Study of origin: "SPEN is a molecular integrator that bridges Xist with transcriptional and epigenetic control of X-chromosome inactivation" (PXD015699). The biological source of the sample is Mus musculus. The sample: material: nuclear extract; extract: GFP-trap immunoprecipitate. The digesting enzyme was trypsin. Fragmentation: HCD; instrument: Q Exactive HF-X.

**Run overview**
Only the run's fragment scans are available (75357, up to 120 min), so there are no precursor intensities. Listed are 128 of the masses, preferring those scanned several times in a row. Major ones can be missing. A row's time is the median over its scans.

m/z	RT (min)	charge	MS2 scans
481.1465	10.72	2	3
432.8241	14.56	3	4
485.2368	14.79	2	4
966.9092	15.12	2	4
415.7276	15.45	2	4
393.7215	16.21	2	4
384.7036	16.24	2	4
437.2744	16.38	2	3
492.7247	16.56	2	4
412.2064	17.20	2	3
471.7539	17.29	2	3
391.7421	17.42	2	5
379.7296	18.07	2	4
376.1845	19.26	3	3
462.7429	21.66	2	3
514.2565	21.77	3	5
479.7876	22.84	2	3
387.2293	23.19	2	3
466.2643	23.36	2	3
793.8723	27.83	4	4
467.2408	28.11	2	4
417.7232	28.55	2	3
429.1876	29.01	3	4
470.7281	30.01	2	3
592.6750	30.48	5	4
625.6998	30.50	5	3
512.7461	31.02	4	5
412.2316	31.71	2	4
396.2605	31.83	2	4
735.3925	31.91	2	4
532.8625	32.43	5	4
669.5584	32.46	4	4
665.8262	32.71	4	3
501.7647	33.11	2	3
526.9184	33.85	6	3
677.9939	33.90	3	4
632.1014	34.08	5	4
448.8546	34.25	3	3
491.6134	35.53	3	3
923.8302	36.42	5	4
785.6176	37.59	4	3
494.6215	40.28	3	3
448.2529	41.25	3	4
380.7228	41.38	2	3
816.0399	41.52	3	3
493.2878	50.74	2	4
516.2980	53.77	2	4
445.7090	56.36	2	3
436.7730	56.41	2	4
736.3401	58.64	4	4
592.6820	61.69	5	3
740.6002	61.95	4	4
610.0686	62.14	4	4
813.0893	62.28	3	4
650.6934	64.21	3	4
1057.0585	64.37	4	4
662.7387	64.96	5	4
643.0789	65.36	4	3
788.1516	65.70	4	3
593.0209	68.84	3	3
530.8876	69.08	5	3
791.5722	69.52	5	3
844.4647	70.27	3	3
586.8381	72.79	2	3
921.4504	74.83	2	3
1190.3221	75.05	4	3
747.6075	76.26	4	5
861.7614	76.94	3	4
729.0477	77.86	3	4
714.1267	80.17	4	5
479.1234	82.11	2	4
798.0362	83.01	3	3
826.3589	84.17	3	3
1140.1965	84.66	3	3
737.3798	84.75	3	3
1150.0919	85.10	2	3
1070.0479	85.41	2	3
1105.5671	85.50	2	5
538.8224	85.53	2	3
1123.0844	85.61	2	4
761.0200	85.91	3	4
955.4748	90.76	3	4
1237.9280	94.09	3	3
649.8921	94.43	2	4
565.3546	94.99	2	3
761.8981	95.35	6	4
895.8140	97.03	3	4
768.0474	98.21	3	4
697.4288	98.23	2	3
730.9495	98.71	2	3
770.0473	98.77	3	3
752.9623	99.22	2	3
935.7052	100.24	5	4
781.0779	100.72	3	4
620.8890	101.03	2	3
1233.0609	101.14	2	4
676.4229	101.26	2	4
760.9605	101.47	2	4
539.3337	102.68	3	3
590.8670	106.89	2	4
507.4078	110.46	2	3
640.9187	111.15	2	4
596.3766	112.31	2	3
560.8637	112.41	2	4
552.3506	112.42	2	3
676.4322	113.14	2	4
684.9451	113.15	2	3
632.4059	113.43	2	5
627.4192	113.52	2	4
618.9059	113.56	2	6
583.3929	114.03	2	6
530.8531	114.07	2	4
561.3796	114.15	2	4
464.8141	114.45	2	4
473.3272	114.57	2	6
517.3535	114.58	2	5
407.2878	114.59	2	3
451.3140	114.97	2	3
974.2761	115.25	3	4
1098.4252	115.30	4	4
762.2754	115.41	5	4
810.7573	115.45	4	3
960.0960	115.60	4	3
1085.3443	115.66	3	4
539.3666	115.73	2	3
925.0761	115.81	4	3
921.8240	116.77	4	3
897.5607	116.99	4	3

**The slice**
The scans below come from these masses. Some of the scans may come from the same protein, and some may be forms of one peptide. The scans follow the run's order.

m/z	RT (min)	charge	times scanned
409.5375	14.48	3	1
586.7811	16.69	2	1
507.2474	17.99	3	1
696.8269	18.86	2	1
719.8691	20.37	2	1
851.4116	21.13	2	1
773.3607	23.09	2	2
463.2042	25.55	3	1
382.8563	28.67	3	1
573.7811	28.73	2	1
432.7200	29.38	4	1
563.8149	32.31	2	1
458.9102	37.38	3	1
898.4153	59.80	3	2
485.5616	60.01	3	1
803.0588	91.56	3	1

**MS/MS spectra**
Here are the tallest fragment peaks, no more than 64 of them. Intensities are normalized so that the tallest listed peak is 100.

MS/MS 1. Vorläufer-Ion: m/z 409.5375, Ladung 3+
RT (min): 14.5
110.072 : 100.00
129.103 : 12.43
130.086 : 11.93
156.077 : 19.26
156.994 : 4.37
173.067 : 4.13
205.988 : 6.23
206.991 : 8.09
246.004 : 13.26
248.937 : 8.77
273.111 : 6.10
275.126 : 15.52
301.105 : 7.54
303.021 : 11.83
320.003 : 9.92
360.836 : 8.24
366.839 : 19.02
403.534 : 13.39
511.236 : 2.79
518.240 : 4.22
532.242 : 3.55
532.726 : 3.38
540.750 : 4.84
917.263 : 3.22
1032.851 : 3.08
Likeliest peptide: no confident match

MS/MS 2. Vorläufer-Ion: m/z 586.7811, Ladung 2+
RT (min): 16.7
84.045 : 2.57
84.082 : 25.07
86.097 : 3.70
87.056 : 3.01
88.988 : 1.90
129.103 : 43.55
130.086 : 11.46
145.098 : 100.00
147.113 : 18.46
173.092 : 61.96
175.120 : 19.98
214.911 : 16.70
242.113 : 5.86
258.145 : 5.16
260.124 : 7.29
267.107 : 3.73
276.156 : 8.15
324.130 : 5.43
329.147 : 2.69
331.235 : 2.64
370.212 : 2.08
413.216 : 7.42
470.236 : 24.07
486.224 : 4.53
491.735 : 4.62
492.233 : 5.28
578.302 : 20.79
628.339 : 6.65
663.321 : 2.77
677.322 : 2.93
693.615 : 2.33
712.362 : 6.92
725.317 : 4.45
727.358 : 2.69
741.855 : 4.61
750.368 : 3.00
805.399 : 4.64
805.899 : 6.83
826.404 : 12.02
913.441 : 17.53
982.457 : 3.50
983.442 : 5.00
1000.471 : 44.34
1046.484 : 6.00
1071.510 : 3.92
Likeliest peptide: TASSNEIGHEK 0.99
From: RIKEN cDNA 2900026A02 gene (2900026A02Rik, A0A1B0GR85)
Fragment assignments:
84.045 : 2.57 [imm(E-H2O)]
84.082 : 25.07 [imm(K-NH3)]
86.097 : 3.70 [imm(L/I)]
87.056 : 3.01 [imm(N)]
88.988 : 1.90 [?]
129.103 : 43.55 [y1-H2O]
130.086 : 11.46 [y1-NH3]
145.098 : 100.00 [a2]
147.113 : 18.46 [y1]
173.092 : 61.96 [b2]
175.120 : 19.98 [?]
214.911 : 16.70 [?]
242.113 : 5.86 [b3-H2O]
258.145 : 5.16 [y2-H2O]
260.124 : 7.29 [b3]
267.107 : 3.73 [int HE]
276.156 : 8.15 [y2]
324.130 : 5.43 [int GHE]
329.147 : 2.69 [b4-H2O]
331.235 : 2.64 [?]
370.212 : 2.08 [?]
413.216 : 7.42 [y3]
470.236 : 24.07 [y4]
486.224 : 4.53 [?]
491.735 : 4.62 [y9-H2O 2+]
492.233 : 5.28 [y9-H2O 2+ isotope]
578.302 : 20.79 [?]
628.339 : 6.65 [?]
663.321 : 2.77 [?]
677.322 : 2.93 [?]
693.615 : 2.33 [?]
712.362 : 6.92 [y6]
725.317 : 4.45 [?]
727.358 : 2.69 [?]
741.855 : 4.61 [?]
750.368 : 3.00 [?]
805.399 : 4.64 [?]
805.899 : 6.83 [?]
826.404 : 12.02 [y7]
913.441 : 17.53 [y8]
982.457 : 3.50 [y9-H2O]
983.442 : 5.00 [y9-NH3]
1000.471 : 44.34 [y9]
1046.484 : 6.00 [?]
1071.510 : 3.92 [y10]

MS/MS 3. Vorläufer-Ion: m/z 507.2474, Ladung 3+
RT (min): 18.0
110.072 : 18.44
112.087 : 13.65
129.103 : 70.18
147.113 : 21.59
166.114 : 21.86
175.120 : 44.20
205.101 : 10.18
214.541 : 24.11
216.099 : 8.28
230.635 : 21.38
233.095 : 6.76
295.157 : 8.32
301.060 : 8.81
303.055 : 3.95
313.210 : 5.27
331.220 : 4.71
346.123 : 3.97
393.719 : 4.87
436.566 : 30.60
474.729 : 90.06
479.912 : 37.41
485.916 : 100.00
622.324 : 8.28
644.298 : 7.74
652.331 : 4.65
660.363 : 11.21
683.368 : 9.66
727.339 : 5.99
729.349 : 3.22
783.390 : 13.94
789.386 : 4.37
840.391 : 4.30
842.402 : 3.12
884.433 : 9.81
Likeliest peptide: EM[Oxidation]QLRQEEERR 0.99
From: Splicing factor, proline- and glutamine-rich (Sfpq, Q8VIJ6)
Fragment assignments:
110.072 : 18.44 [?]
112.087 : 13.65 [imm(R-NH3)]
129.103 : 70.18 [?]
147.113 : 21.59 [?]
166.114 : 21.86 [y2 2+]
175.120 : 44.20 [y1]
205.101 : 10.18 [?]
214.541 : 24.11 [?]
216.099 : 8.28 [?]
230.635 : 21.38 [y3 2+]
233.095 : 6.76 [?]
295.157 : 8.32 [y4 2+]
301.060 : 8.81 [?]
303.055 : 3.95 [?]
313.210 : 5.27 [y2-H2O]
331.220 : 4.71 [y2]
346.123 : 3.97 [?]
393.719 : 4.87 [?]
436.566 : 30.60 [?]
474.729 : 90.06 [?]
479.912 : 37.41 [?]
485.916 : 100.00 [p-CH4SO 3+]
622.324 : 8.28 [y9 2+]
644.298 : 7.74 [?]
652.331 : 4.65 [?]
660.363 : 11.21 [?]
683.368 : 9.66 [?]
727.339 : 5.99 [?]
729.349 : 3.22 [?]
783.390 : 13.94 [?]
789.386 : 4.37 [?]
840.391 : 4.30 [?]
842.402 : 3.12 [?]
884.433 : 9.81 [?]

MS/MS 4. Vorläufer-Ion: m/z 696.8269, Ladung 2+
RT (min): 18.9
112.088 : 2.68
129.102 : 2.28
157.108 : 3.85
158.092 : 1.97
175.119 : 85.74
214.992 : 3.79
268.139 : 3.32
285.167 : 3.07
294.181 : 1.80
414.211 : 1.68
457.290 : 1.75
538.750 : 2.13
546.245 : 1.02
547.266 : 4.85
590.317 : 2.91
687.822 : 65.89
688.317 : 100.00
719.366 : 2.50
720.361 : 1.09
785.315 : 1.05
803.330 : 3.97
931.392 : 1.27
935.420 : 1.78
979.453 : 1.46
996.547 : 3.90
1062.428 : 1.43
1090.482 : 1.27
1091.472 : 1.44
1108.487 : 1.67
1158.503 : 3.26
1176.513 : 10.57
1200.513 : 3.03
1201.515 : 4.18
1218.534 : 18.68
Likeliest peptide: QREMEEQMRR 0.99
From: Splicing factor, proline- and glutamine-rich (Sfpq, Q8VIJ6)
Fragment assignments:
112.088 : 2.68 [imm(R-NH3)]
129.102 : 2.28 [?]
157.108 : 3.85 [y1-H2O]
158.092 : 1.97 [y1-NH3]
175.119 : 85.74 [y1]
214.992 : 3.79 [?]
268.139 : 3.32 [b2-NH3]
285.167 : 3.07 [b2]
294.181 : 1.80 [?]
414.211 : 1.68 [b3]
457.290 : 1.75 [?]
538.750 : 2.13 [?]
546.245 : 1.02 [?]
547.266 : 4.85 [?]
590.317 : 2.91 [y4]
687.822 : 65.89 [p-H2O 2+]
688.317 : 100.00 [p-NH3 2+]
719.366 : 2.50 [y5]
720.361 : 1.09 [?]
785.315 : 1.05 [b6-H2O]
803.330 : 3.97 [b6]
931.392 : 1.27 [b7]
935.420 : 1.78 [?]
979.453 : 1.46 [y7]
996.547 : 3.90 [?]
1062.428 : 1.43 [b8]
1090.482 : 1.27 [y8-H2O]
1091.472 : 1.44 [y8-NH3]
1108.487 : 1.67 [y8]
1158.503 : 3.26 [?]
1176.513 : 10.57 [?]
1200.513 : 3.03 [b9-H2O]
1201.515 : 4.18 [b9-NH3]
1218.534 : 18.68 [b9]

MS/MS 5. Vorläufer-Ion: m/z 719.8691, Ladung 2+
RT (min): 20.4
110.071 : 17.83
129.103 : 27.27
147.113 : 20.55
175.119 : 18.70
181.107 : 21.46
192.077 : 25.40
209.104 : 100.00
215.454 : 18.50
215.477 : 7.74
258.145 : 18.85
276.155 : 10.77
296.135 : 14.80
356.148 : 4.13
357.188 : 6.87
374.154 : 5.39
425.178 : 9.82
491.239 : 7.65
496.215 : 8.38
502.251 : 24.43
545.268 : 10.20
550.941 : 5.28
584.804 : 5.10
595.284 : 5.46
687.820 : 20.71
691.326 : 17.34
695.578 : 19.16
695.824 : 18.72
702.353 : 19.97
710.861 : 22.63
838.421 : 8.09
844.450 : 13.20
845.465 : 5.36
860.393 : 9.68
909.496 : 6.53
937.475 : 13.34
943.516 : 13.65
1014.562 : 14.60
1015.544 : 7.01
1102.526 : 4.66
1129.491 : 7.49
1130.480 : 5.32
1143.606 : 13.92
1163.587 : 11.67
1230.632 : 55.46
Likeliest peptide: AHSEAVSRVPEEK 0.99
From: RIKEN cDNA 2900026A02 gene (2900026A02Rik, A0A1B0GR85)
Fragment assignments:
110.071 : 17.83 [imm(H)]
129.103 : 27.27 [y1-H2O]
147.113 : 20.55 [y1]
175.119 : 18.70 [?]
181.107 : 21.46 [a2]
192.077 : 25.40 [?]
209.104 : 100.00 [b2]
215.454 : 18.50 [?]
215.477 : 7.74 [?]
258.145 : 18.85 [y2-H2O]
276.155 : 10.77 [y2]
296.135 : 14.80 [b3]
356.148 : 4.13 [int PEE]
357.188 : 6.87 [?]
374.154 : 5.39 [?]
425.178 : 9.82 [b4]
491.239 : 7.65 [?]
496.215 : 8.38 [b5]
502.251 : 24.43 [y4]
545.268 : 10.20 [?]
550.941 : 5.28 [?]
584.804 : 5.10 [?]
595.284 : 5.46 [b6]
687.820 : 20.71 [?]
691.326 : 17.34 [?]
695.578 : 19.16 [?]
695.824 : 18.72 [?]
702.353 : 19.97 [?]
710.861 : 22.63 [p-H2O 2+]
838.421 : 8.09 [b8]
844.450 : 13.20 [y7]
845.465 : 5.36 [?]
860.393 : 9.68 [?]
909.496 : 6.53 [?]
937.475 : 13.34 [?]
943.516 : 13.65 [y8]
1014.562 : 14.60 [y9]
1015.544 : 7.01 [?]
1102.526 : 4.66 [?]
1129.491 : 7.49 [?]
1130.480 : 5.32 [?]
1143.606 : 13.92 [y10]
1163.587 : 11.67 [b11]
1230.632 : 55.46 [y11]

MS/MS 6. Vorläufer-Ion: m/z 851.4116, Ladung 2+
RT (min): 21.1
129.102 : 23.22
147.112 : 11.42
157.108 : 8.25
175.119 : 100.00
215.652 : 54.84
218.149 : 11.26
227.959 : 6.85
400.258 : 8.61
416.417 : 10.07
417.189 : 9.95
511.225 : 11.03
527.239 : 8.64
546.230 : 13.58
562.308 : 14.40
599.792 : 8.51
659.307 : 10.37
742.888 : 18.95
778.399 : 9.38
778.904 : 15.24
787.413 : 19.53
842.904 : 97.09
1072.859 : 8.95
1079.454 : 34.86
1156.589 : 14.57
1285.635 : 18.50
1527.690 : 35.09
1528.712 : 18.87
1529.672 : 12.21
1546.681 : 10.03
Likeliest peptide: RMEELHSQEMQKR 0.90
From: Splicing factor, proline- and glutamine-rich (Sfpq, Q8VIJ6)
Fragment assignments:
129.102 : 23.22 [?]
147.112 : 11.42 [?]
157.108 : 8.25 [y1-H2O]
175.119 : 100.00 [y1]
215.652 : 54.84 [?]
218.149 : 11.26 [?]
227.959 : 6.85 [?]
400.258 : 8.61 [?]
416.417 : 10.07 [?]
417.189 : 9.95 [b3]
511.225 : 11.03 [?]
527.239 : 8.64 [?]
546.230 : 13.58 [b4]
562.308 : 14.40 [y4]
599.792 : 8.51 [?]
659.307 : 10.37 [b5]
742.888 : 18.95 [?]
778.399 : 9.38 [?]
778.904 : 15.24 [?]
787.413 : 19.53 [?]
842.904 : 97.09 [p-NH3 2+]
1072.859 : 8.95 [?]
1079.454 : 34.86 [?]
1156.589 : 14.57 [y9]
1285.635 : 18.50 [y10]
1527.690 : 35.09 [b12]
1528.712 : 18.87 [y12-NH3]
1529.672 : 12.21 [?]
1546.681 : 10.03 [?]

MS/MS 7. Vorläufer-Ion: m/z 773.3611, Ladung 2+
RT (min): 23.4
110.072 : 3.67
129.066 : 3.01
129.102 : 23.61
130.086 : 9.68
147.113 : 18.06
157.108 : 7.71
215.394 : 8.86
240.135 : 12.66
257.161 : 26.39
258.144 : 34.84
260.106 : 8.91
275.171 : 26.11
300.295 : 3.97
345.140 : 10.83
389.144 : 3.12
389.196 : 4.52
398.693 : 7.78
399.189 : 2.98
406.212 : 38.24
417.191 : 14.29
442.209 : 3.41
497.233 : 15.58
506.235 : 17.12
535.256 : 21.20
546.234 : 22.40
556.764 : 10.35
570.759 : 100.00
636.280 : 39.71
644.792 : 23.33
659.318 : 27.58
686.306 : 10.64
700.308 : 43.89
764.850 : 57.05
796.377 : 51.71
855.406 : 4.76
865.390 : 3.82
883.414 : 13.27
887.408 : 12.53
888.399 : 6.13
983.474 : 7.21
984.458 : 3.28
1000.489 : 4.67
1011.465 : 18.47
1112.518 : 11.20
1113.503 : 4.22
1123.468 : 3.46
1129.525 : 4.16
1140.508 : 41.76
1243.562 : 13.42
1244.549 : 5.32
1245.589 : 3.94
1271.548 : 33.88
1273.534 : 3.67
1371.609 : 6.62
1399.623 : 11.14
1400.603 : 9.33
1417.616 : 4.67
Compared with scan 6, this peptide measures about 156.10 Da lighter. Recurring here: that scan's b3, b4 and b5. Moved by the same mass: that scan's y4 to 406.212 (y3 here), y9 to 1000.489 (y8 here), y10 to 1129.525 (y9 here).
Likeliest peptide: RMEELHSQEMQK 0.99
From: Splicing factor, proline- and glutamine-rich (Sfpq, Q8VIJ6)
Fragment assignments:
110.072 : 3.67 [imm(H)]
129.066 : 3.01 [?]
129.102 : 23.61 [y1-H2O]
130.086 : 9.68 [y1-NH3]
147.113 : 18.06 [y1]
157.108 : 7.71 [?]
215.394 : 8.86 [?]
240.135 : 12.66 [?]
257.161 : 26.39 [y2-H2O]
258.144 : 34.84 [y2-NH3]
260.106 : 8.91 [int MQ]
275.171 : 26.11 [y2]
300.295 : 3.97 [?]
345.140 : 10.83 [int SQE]
389.144 : 3.12 [?]
389.196 : 4.52 [a3]
398.693 : 7.78 [b6 2+]
399.189 : 2.98 [?]
406.212 : 38.24 [y3]
417.191 : 14.29 [b3]
442.209 : 3.41 [b7 2+]
497.233 : 15.58 [b8-H2O 2+]
506.235 : 17.12 [b8 2+]
535.256 : 21.20 [y4]
546.234 : 22.40 [b4]
556.764 : 10.35 [?]
570.759 : 100.00 [b9 2+]
636.280 : 39.71 [b10 2+]
644.792 : 23.33 [?]
659.318 : 27.58 [b5]
686.306 : 10.64 [y11-H2O 2+]
700.308 : 43.89 [b11 2+]
764.850 : 57.05 [p-NH3 2+]
796.377 : 51.71 [b6]
855.406 : 4.76 [?]
865.390 : 3.82 [b7-H2O]
883.414 : 13.27 [b7]
887.408 : 12.53 [y7]
888.399 : 6.13 [?]
983.474 : 7.21 [y8-NH3]
984.458 : 3.28 [?]
1000.489 : 4.67 [y8]
1011.465 : 18.47 [b8]
1112.518 : 11.20 [y9-NH3]
1113.503 : 4.22 [?]
1123.468 : 3.46 [?]
1129.525 : 4.16 [y9]
1140.508 : 41.76 [b9]
1243.562 : 13.42 [a10]
1244.549 : 5.32 [?]
1245.589 : 3.94 [?]
1271.548 : 33.88 [b10]
1273.534 : 3.67 [?]
1371.609 : 6.62 [y11-H2O]
1399.623 : 11.14 [b11]
1400.603 : 9.33 [?]
1417.616 : 4.67 [?]

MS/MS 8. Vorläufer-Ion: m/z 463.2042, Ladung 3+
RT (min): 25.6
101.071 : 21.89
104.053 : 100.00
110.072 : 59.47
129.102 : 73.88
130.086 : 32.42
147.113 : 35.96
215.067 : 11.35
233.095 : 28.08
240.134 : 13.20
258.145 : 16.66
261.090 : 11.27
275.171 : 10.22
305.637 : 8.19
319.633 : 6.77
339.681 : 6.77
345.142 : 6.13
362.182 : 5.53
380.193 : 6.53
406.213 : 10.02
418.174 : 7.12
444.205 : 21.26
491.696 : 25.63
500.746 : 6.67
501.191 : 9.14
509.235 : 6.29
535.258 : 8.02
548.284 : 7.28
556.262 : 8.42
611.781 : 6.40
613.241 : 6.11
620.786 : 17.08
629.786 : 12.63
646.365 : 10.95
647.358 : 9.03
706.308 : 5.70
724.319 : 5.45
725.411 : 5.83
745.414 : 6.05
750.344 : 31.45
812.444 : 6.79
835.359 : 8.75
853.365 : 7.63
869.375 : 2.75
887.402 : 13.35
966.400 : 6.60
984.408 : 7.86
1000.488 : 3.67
Against scan 7, this peptide measures about 158.12 Da lighter. Recurring here: scan 7's y1, y2, y3, y4, y7 and y8. Moved by the same mass, divided by the ion's charge: that scan's b6 2+ to 319.633 (b5 2+ here), b9 2+ to 491.696 (b8 2+ here).
Likeliest peptide: M[Oxidation]EE[Dehydrated]LHSQEMQK 0.80; alternatively M[Oxidation]E[Dehydrated]ELHSQEMQK 0.10
From: Splicing factor, proline- and glutamine-rich (Sfpq, Q8VIJ6)
Fragment assignments for the leading candidate:
101.071 : 21.89 [imm(Q)]
104.053 : 100.00 [imm(M)]
110.072 : 59.47 [imm(H)]
129.102 : 73.88 [y1-H2O]
130.086 : 32.42 [y1-NH3]
147.113 : 35.96 [y1]
215.067 : 11.35 [?]
233.095 : 28.08 [int EM-CO]
240.134 : 13.20 [?]
258.145 : 16.66 [y2-NH3]
261.090 : 11.27 [int EM]
275.171 : 10.22 [y2]
305.637 : 8.19 [?]
319.633 : 6.77 [b5 2+]
339.681 : 6.77 [?]
345.142 : 6.13 [int SQE]
362.182 : 5.53 [int E[Dehydrated]LH]
380.193 : 6.53 [?]
406.213 : 10.02 [y3]
418.174 : 7.12 [b7-H2O 2+]
444.205 : 21.26 [y7 2+]
491.696 : 25.63 [b8 2+]
500.746 : 6.67 [y8 2+]
501.191 : 9.14 [?]
509.235 : 6.29 [?]
535.258 : 8.02 [y4]
548.284 : 7.28 [?]
556.262 : 8.42 [y9 2+]
611.781 : 6.40 [y10-H2O 2+]
613.241 : 6.11 [?]
620.786 : 17.08 [y10 2+]
629.786 : 12.63 [?]
646.365 : 10.95 [?]
647.358 : 9.03 [?]
706.308 : 5.70 [?]
724.319 : 5.45 [?]
725.411 : 5.83 [?]
745.414 : 6.05 [?]
750.344 : 31.45 [y6]
812.444 : 6.79 [?]
835.359 : 8.75 [?]
853.365 : 7.63 [?]
869.375 : 2.75 [?]
887.402 : 13.35 [y7]
966.400 : 6.60 [?]
984.408 : 7.86 [?]
1000.488 : 3.67 [y8]

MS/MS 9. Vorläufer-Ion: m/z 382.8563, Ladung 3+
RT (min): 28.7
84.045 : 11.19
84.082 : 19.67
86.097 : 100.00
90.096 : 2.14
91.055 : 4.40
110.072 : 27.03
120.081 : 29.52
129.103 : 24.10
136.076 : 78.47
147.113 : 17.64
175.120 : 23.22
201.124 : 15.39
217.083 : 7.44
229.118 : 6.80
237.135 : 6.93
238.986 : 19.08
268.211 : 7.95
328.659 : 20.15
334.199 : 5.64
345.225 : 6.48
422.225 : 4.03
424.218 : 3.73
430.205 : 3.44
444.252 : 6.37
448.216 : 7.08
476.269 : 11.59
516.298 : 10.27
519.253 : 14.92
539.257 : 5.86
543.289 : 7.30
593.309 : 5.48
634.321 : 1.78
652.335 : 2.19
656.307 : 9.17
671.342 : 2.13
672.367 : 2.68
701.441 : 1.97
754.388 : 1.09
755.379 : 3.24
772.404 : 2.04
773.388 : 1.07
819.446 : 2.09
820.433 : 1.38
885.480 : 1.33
Likeliest peptide: YDIVHASGER 0.99
From: RIKEN cDNA 2900026A02 gene (2900026A02Rik, A0A1B0GR85)
Fragment assignments:
84.045 : 11.19 [imm(E-H2O)]
84.082 : 19.67 [?]
86.097 : 100.00 [imm(L/I)]
90.096 : 2.14 [?]
91.055 : 4.40 [?]
110.072 : 27.03 [imm(H)]
120.081 : 29.52 [?]
129.103 : 24.10 [?]
136.076 : 78.47 [imm(Y)]
147.113 : 17.64 [?]
175.120 : 23.22 [y1]
201.124 : 15.39 [int DI-CO]
217.083 : 7.44 [?]
229.118 : 6.80 [int DI]
237.135 : 6.93 [int VH]
238.986 : 19.08 [?]
268.211 : 7.95 [?]
328.659 : 20.15 [y6 2+]
334.199 : 5.64 [?]
345.225 : 6.48 [?]
422.225 : 4.03 [?]
424.218 : 3.73 [?]
430.205 : 3.44 [y4-H2O]
444.252 : 6.37 [?]
448.216 : 7.08 [y4]
476.269 : 11.59 [?]
516.298 : 10.27 [?]
519.253 : 14.92 [y5]
539.257 : 5.86 [?]
543.289 : 7.30 [?]
593.309 : 5.48 [?]
634.321 : 1.78 [?]
652.335 : 2.19 [?]
656.307 : 9.17 [y6]
671.342 : 2.13 [?]
672.367 : 2.68 [?]
701.441 : 1.97 [?]
754.388 : 1.09 [?]
755.379 : 3.24 [y7]
772.404 : 2.04 [?]
773.388 : 1.07 [?]
819.446 : 2.09 [?]
820.433 : 1.38 [?]
885.480 : 1.33 [?]

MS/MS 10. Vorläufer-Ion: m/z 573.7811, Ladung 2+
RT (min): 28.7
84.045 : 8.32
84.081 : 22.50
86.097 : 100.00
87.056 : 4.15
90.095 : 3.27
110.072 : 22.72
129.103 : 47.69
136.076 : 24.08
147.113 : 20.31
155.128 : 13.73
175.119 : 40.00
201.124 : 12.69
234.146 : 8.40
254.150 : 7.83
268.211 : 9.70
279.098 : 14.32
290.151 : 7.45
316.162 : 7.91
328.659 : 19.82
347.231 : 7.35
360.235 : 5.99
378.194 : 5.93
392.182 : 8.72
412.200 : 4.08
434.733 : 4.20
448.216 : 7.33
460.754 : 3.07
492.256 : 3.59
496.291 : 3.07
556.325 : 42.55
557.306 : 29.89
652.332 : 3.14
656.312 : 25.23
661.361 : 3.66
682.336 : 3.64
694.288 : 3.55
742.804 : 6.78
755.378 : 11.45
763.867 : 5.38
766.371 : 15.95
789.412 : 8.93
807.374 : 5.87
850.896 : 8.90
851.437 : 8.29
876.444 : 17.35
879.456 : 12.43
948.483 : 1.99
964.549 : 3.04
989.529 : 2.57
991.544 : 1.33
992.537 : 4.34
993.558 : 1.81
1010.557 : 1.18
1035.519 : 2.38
Same neutral mass as scan 9, in a different charge state and at about the same time. The peaks in common include that scan's y1, y4, y6, y6 2+ and y7.
Likeliest peptide: YDIVHASGER 0.99
From: RIKEN cDNA 2900026A02 gene (2900026A02Rik, A0A1B0GR85)
Fragment assignments:
84.045 : 8.32 [imm(E-H2O)]
84.081 : 22.50 [?]
86.097 : 100.00 [imm(L/I)]
87.056 : 4.15 [?]
90.095 : 3.27 [?]
110.072 : 22.72 [imm(H)]
129.103 : 47.69 [?]
136.076 : 24.08 [imm(Y)]
147.113 : 20.31 [?]
155.128 : 13.73 [?]
175.119 : 40.00 [y1]
201.124 : 12.69 [?]
234.146 : 8.40 [?]
254.150 : 7.83 [?]
268.211 : 9.70 [?]
279.098 : 14.32 [b2]
290.151 : 7.45 [?]
316.162 : 7.91 [?]
328.659 : 19.82 [y6 2+]
347.231 : 7.35 [?]
360.235 : 5.99 [?]
378.194 : 5.93 [y7 2+]
392.182 : 8.72 [b3]
412.200 : 4.08 [?]
434.733 : 4.20 [y8 2+]
448.216 : 7.33 [y4]
460.754 : 3.07 [?]
492.256 : 3.59 [?]
496.291 : 3.07 [?]
556.325 : 42.55 [?]
557.306 : 29.89 [?]
652.332 : 3.14 [?]
656.312 : 25.23 [y6]
661.361 : 3.66 [?]
682.336 : 3.64 [?]
694.288 : 3.55 [?]
742.804 : 6.78 [?]
755.378 : 11.45 [y7]
763.867 : 5.38 [?]
766.371 : 15.95 [?]
789.412 : 8.93 [?]
807.374 : 5.87 [?]
850.896 : 8.90 [?]
851.437 : 8.29 [y8-NH3]
876.444 : 17.35 [?]
879.456 : 12.43 [?]
948.483 : 1.99 [?]
964.549 : 3.04 [?]
989.529 : 2.57 [?]
991.544 : 1.33 [?]
992.537 : 4.34 [?]
993.558 : 1.81 [?]
1010.557 : 1.18 [?]
1035.519 : 2.38 [?]

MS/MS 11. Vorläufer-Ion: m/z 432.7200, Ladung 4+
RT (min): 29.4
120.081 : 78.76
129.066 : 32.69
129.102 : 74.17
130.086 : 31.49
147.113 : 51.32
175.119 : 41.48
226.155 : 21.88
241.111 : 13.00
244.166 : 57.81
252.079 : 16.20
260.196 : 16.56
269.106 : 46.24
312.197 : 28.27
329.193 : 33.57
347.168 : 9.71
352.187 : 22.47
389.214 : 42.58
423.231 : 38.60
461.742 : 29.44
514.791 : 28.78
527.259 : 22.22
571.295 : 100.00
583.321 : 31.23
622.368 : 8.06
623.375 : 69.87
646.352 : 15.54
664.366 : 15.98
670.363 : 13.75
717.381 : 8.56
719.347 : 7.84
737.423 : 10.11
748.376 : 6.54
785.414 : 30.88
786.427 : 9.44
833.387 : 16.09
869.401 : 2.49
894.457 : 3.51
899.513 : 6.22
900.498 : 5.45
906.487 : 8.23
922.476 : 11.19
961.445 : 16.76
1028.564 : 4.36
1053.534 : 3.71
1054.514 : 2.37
Likeliest peptide: TERFGQGGAGPVGGQGPR 0.90
From: Splicing factor, proline- and glutamine-rich (Sfpq, Q8VIJ6)
Fragment assignments:
120.081 : 78.76 [imm(F)]
129.066 : 32.69 [?]
129.102 : 74.17 [?]
130.086 : 31.49 [?]
147.113 : 51.32 [?]
175.119 : 41.48 [y1]
226.155 : 21.88 [?]
241.111 : 13.00 [?]
244.166 : 57.81 [?]
252.079 : 16.20 [?]
260.196 : 16.56 [?]
269.106 : 46.24 [?]
312.197 : 28.27 [?]
329.193 : 33.57 [y3]
347.168 : 9.71 [?]
352.187 : 22.47 [?]
389.214 : 42.58 [?]
423.231 : 38.60 [?]
461.742 : 29.44 [?]
514.791 : 28.78 [?]
527.259 : 22.22 [?]
571.295 : 100.00 [y6]
583.321 : 31.23 [?]
622.368 : 8.06 [?]
623.375 : 69.87 [?]
646.352 : 15.54 [?]
664.366 : 15.98 [?]
670.363 : 13.75 [y7]
717.381 : 8.56 [?]
719.347 : 7.84 [b6]
737.423 : 10.11 [?]
748.376 : 6.54 [?]
785.414 : 30.88 [?]
786.427 : 9.44 [?]
833.387 : 16.09 [b8]
869.401 : 2.49 [?]
894.457 : 3.51 [?]
899.513 : 6.22 [?]
900.498 : 5.45 [?]
906.487 : 8.23 [?]
922.476 : 11.19 [?]
961.445 : 16.76 [b10]
1028.564 : 4.36 [?]
1053.534 : 3.71 [?]
1054.514 : 2.37 [?]

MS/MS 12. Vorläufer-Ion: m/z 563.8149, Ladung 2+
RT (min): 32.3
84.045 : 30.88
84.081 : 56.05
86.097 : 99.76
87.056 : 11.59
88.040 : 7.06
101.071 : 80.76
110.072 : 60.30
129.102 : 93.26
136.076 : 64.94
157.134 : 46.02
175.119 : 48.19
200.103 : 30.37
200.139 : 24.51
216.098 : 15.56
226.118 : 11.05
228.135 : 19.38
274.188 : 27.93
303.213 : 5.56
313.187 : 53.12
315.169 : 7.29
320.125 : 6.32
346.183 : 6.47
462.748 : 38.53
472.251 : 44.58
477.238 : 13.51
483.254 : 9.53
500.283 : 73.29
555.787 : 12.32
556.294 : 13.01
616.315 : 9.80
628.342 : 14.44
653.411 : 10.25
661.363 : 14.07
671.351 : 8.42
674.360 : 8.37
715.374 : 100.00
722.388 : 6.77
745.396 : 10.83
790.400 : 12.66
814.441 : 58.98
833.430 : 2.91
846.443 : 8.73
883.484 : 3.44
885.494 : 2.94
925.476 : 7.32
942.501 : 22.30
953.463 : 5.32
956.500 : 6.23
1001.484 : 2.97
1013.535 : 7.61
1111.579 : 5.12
Likeliest peptide: LAQVSQPEVR 0.99
From: RIKEN cDNA 2900026A02 gene (2900026A02Rik, A0A1B0GR85)
Fragment assignments:
84.045 : 30.88 [imm(E-H2O)]
84.081 : 56.05 [?]
86.097 : 99.76 [imm(L/I)]
87.056 : 11.59 [?]
88.040 : 7.06 [?]
101.071 : 80.76 [imm(Q)]
110.072 : 60.30 [?]
129.102 : 93.26 [?]
136.076 : 64.94 [?]
157.134 : 46.02 [a2]
175.119 : 48.19 [y1]
200.103 : 30.37 [int AQ]
200.139 : 24.51 [int QV-CO]
216.098 : 15.56 [int SQ]
226.118 : 11.05 [int QP]
228.135 : 19.38 [int QV]
274.188 : 27.93 [y2]
303.213 : 5.56 [?]
313.187 : 53.12 [b3]
315.169 : 7.29 [?]
320.125 : 6.32 [?]
346.183 : 6.47 [?]
462.748 : 38.53 [y8-H2O 2+]
472.251 : 44.58 [?]
477.238 : 13.51 [?]
483.254 : 9.53 [y4-NH3]
500.283 : 73.29 [y4]
555.787 : 12.32 [?]
556.294 : 13.01 [?]
616.315 : 9.80 [?]
628.342 : 14.44 [y5]
653.411 : 10.25 [?]
661.363 : 14.07 [?]
671.351 : 8.42 [?]
674.360 : 8.37 [?]
715.374 : 100.00 [y6]
722.388 : 6.77 [?]
745.396 : 10.83 [?]
790.400 : 12.66 [?]
814.441 : 58.98 [y7]
833.430 : 2.91 [?]
846.443 : 8.73 [?]
883.484 : 3.44 [?]
885.494 : 2.94 [?]
925.476 : 7.32 [y8-NH3]
942.501 : 22.30 [y8]
953.463 : 5.32 [?]
956.500 : 6.23 [?]
1001.484 : 2.97 [?]
1013.535 : 7.61 [y9]
1111.579 : 5.12 [?]

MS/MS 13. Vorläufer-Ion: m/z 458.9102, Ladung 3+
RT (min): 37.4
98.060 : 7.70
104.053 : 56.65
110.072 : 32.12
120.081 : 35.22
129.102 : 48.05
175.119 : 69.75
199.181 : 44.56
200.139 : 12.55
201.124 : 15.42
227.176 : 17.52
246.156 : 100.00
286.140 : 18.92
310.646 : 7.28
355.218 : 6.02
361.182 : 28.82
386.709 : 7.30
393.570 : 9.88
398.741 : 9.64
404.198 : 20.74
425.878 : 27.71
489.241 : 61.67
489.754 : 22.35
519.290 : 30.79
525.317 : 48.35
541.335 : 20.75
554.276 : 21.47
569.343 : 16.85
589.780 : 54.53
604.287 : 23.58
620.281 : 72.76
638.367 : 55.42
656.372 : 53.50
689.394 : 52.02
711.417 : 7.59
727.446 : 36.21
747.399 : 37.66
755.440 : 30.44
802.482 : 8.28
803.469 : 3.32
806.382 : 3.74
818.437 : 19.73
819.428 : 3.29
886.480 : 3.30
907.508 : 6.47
Likeliest peptide: IREGLSVMQDAR 0.99
From: RIKEN cDNA 2900026A02 gene (2900026A02Rik, A0A1B0GR85)
Fragment assignments:
98.060 : 7.70 [?]
104.053 : 56.65 [imm(M)]
110.072 : 32.12 [?]
120.081 : 35.22 [?]
129.102 : 48.05 [?]
175.119 : 69.75 [y1]
199.181 : 44.56 [?]
200.139 : 12.55 [?]
201.124 : 15.42 [int LS]
227.176 : 17.52 [?]
246.156 : 100.00 [y2]
286.140 : 18.92 [?]
310.646 : 7.28 [y5 2+]
355.218 : 6.02 [?]
361.182 : 28.82 [y3]
386.709 : 7.30 [?]
393.570 : 9.88 [?]
398.741 : 9.64 [?]
404.198 : 20.74 [?]
425.878 : 27.71 [?]
489.241 : 61.67 [y4]
489.754 : 22.35 [?]
519.290 : 30.79 [?]
525.317 : 48.35 [?]
541.335 : 20.75 [?]
554.276 : 21.47 [?]
569.343 : 16.85 [b5]
589.780 : 54.53 [?]
604.287 : 23.58 [?]
620.281 : 72.76 [y5]
638.367 : 55.42 [b6-H2O]
656.372 : 53.50 [b6]
689.394 : 52.02 [?]
711.417 : 7.59 [?]
727.446 : 36.21 [a7]
747.399 : 37.66 [?]
755.440 : 30.44 [b7]
802.482 : 8.28 [?]
803.469 : 3.32 [?]
806.382 : 3.74 [y7]
818.437 : 19.73 [?]
819.428 : 3.29 [?]
886.480 : 3.30 [b8]
907.508 : 6.47 [?]

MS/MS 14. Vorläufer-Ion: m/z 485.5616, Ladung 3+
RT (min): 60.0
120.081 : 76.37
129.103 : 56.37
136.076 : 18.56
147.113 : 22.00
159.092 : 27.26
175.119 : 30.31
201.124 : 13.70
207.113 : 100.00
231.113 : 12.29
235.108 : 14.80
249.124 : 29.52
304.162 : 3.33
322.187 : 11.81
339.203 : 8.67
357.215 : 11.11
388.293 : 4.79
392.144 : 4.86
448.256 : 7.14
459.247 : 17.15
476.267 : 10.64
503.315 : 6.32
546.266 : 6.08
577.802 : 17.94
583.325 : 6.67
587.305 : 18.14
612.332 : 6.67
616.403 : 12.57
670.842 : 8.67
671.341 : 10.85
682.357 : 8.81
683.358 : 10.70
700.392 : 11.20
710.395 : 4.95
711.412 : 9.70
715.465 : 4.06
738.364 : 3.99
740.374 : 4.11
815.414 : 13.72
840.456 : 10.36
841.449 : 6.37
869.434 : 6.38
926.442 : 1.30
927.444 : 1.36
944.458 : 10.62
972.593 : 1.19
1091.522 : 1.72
Likeliest peptide: SFEFEDIQHFR 0.99
From: DENN domain-containing protein 2C (Dennd2c, Q6P9P8)
Fragment assignments:
120.081 : 76.37 [imm(F)]
129.103 : 56.37 [?]
136.076 : 18.56 [?]
147.113 : 22.00 [?]
159.092 : 27.26 [?]
175.119 : 30.31 [y1]
201.124 : 13.70 [?]
207.113 : 100.00 [a2]
231.113 : 12.29 [?]
235.108 : 14.80 [b2]
249.124 : 29.52 [?]
304.162 : 3.33 [?]
322.187 : 11.81 [y2]
339.203 : 8.67 [?]
357.215 : 11.11 [?]
388.293 : 4.79 [?]
392.144 : 4.86 [int FED]
448.256 : 7.14 [?]
459.247 : 17.15 [y3]
476.267 : 10.64 [?]
503.315 : 6.32 [?]
546.266 : 6.08 [y8 2+]
577.802 : 17.94 [?]
583.325 : 6.67 [?]
587.305 : 18.14 [y4]
612.332 : 6.67 [?]
616.403 : 12.57 [?]
670.842 : 8.67 [?]
671.341 : 10.85 [?]
682.357 : 8.81 [?]
683.358 : 10.70 [y5-NH3]
700.392 : 11.20 [y5]
710.395 : 4.95 [?]
711.412 : 9.70 [?]
715.465 : 4.06 [?]
738.364 : 3.99 [?]
740.374 : 4.11 [?]
815.414 : 13.72 [y6]
840.456 : 10.36 [?]
841.449 : 6.37 [?]
869.434 : 6.38 [?]
926.442 : 1.30 [y7-H2O]
927.444 : 1.36 [y7-H2O isotope]
944.458 : 10.62 [y7]
972.593 : 1.19 [?]
1091.522 : 1.72 [y8]

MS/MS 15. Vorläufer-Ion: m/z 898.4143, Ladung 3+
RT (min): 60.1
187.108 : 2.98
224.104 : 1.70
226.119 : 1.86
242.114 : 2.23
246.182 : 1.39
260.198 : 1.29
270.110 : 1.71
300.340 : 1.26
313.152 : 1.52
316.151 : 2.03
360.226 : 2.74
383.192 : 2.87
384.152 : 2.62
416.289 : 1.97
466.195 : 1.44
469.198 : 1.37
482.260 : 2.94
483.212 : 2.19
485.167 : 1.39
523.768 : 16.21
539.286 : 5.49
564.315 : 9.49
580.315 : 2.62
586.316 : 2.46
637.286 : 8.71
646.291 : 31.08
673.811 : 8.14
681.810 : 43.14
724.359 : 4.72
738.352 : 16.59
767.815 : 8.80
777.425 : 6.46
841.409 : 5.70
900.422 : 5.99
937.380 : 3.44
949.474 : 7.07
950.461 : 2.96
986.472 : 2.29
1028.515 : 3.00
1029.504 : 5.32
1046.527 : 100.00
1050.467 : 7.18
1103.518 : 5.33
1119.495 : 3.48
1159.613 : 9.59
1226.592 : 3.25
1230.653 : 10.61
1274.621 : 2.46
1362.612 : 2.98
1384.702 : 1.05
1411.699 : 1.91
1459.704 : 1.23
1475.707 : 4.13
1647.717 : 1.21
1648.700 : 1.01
Likeliest peptide: no reliable match

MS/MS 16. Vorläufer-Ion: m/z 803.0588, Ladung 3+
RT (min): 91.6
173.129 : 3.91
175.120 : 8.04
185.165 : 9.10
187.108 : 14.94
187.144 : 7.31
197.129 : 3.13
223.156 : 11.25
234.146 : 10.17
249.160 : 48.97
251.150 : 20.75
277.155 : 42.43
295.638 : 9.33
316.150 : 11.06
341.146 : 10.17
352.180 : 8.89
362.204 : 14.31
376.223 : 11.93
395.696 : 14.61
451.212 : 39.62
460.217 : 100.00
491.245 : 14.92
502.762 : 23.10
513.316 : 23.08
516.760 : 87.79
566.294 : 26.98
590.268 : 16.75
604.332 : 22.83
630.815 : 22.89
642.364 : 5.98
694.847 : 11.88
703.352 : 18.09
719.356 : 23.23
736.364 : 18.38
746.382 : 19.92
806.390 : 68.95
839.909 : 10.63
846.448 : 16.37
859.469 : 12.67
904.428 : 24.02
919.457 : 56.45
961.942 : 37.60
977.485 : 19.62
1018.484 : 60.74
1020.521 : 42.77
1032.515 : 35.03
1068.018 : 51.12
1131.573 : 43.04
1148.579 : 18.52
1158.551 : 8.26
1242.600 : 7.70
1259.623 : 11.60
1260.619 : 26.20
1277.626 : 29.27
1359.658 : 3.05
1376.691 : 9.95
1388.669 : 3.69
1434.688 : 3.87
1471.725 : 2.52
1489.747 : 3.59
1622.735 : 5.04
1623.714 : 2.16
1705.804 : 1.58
Likeliest peptide: no peptide assigned

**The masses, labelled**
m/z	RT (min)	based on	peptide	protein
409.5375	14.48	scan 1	unknown	-
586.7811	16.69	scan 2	TASSNEIGHEK	RIKEN cDNA 2900026A02 gene (A0A1B0GR85)
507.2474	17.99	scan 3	EM[Oxidation]QLRQEEERR	Sfpq
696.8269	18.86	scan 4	QREMEEQMRR	Sfpq
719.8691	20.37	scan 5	AHSEAVSRVPEEK	RIKEN cDNA 2900026A02 gene (A0A1B0GR85)
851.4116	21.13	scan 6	RMEELHSQEMQKR	Sfpq
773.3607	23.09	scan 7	RMEELHSQEMQK	Sfpq
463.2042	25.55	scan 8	M[Oxidation]EE[Dehydrated]LHSQEMQK (site uncertain)	Sfpq
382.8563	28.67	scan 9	YDIVHASGER	RIKEN cDNA 2900026A02 gene (A0A1B0GR85)
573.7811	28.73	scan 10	YDIVHASGER	RIKEN cDNA 2900026A02 gene (A0A1B0GR85)
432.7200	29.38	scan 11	TERFGQGGAGPVGGQGPR	Sfpq
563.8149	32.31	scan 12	LAQVSQPEVR	RIKEN cDNA 2900026A02 gene (A0A1B0GR85)
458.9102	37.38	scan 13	IREGLSVMQDAR	RIKEN cDNA 2900026A02 gene (A0A1B0GR85)
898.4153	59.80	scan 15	unknown	-
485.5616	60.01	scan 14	SFEFEDIQHFR	Dennd2c
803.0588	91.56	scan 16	unknown	-

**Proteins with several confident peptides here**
- Scans 2, 5, 9, 10, 12 and 13: 5 peptides of RIKEN cDNA 2900026A02 gene (2900026A02Rik, A0A1B0GR85). These scans cover residues 518-528, 729-751, 896-905 and 1383-1394 of its 1767 residues.
- Scans 3, 4, 6, 7, 8 and 11: 6 peptides of Splicing factor, proline- and glutamine-rich (Sfpq, Q8VIJ6). These scans cover residues 540-552, 554-564, 574-583 and 656-673 of its 699 residues.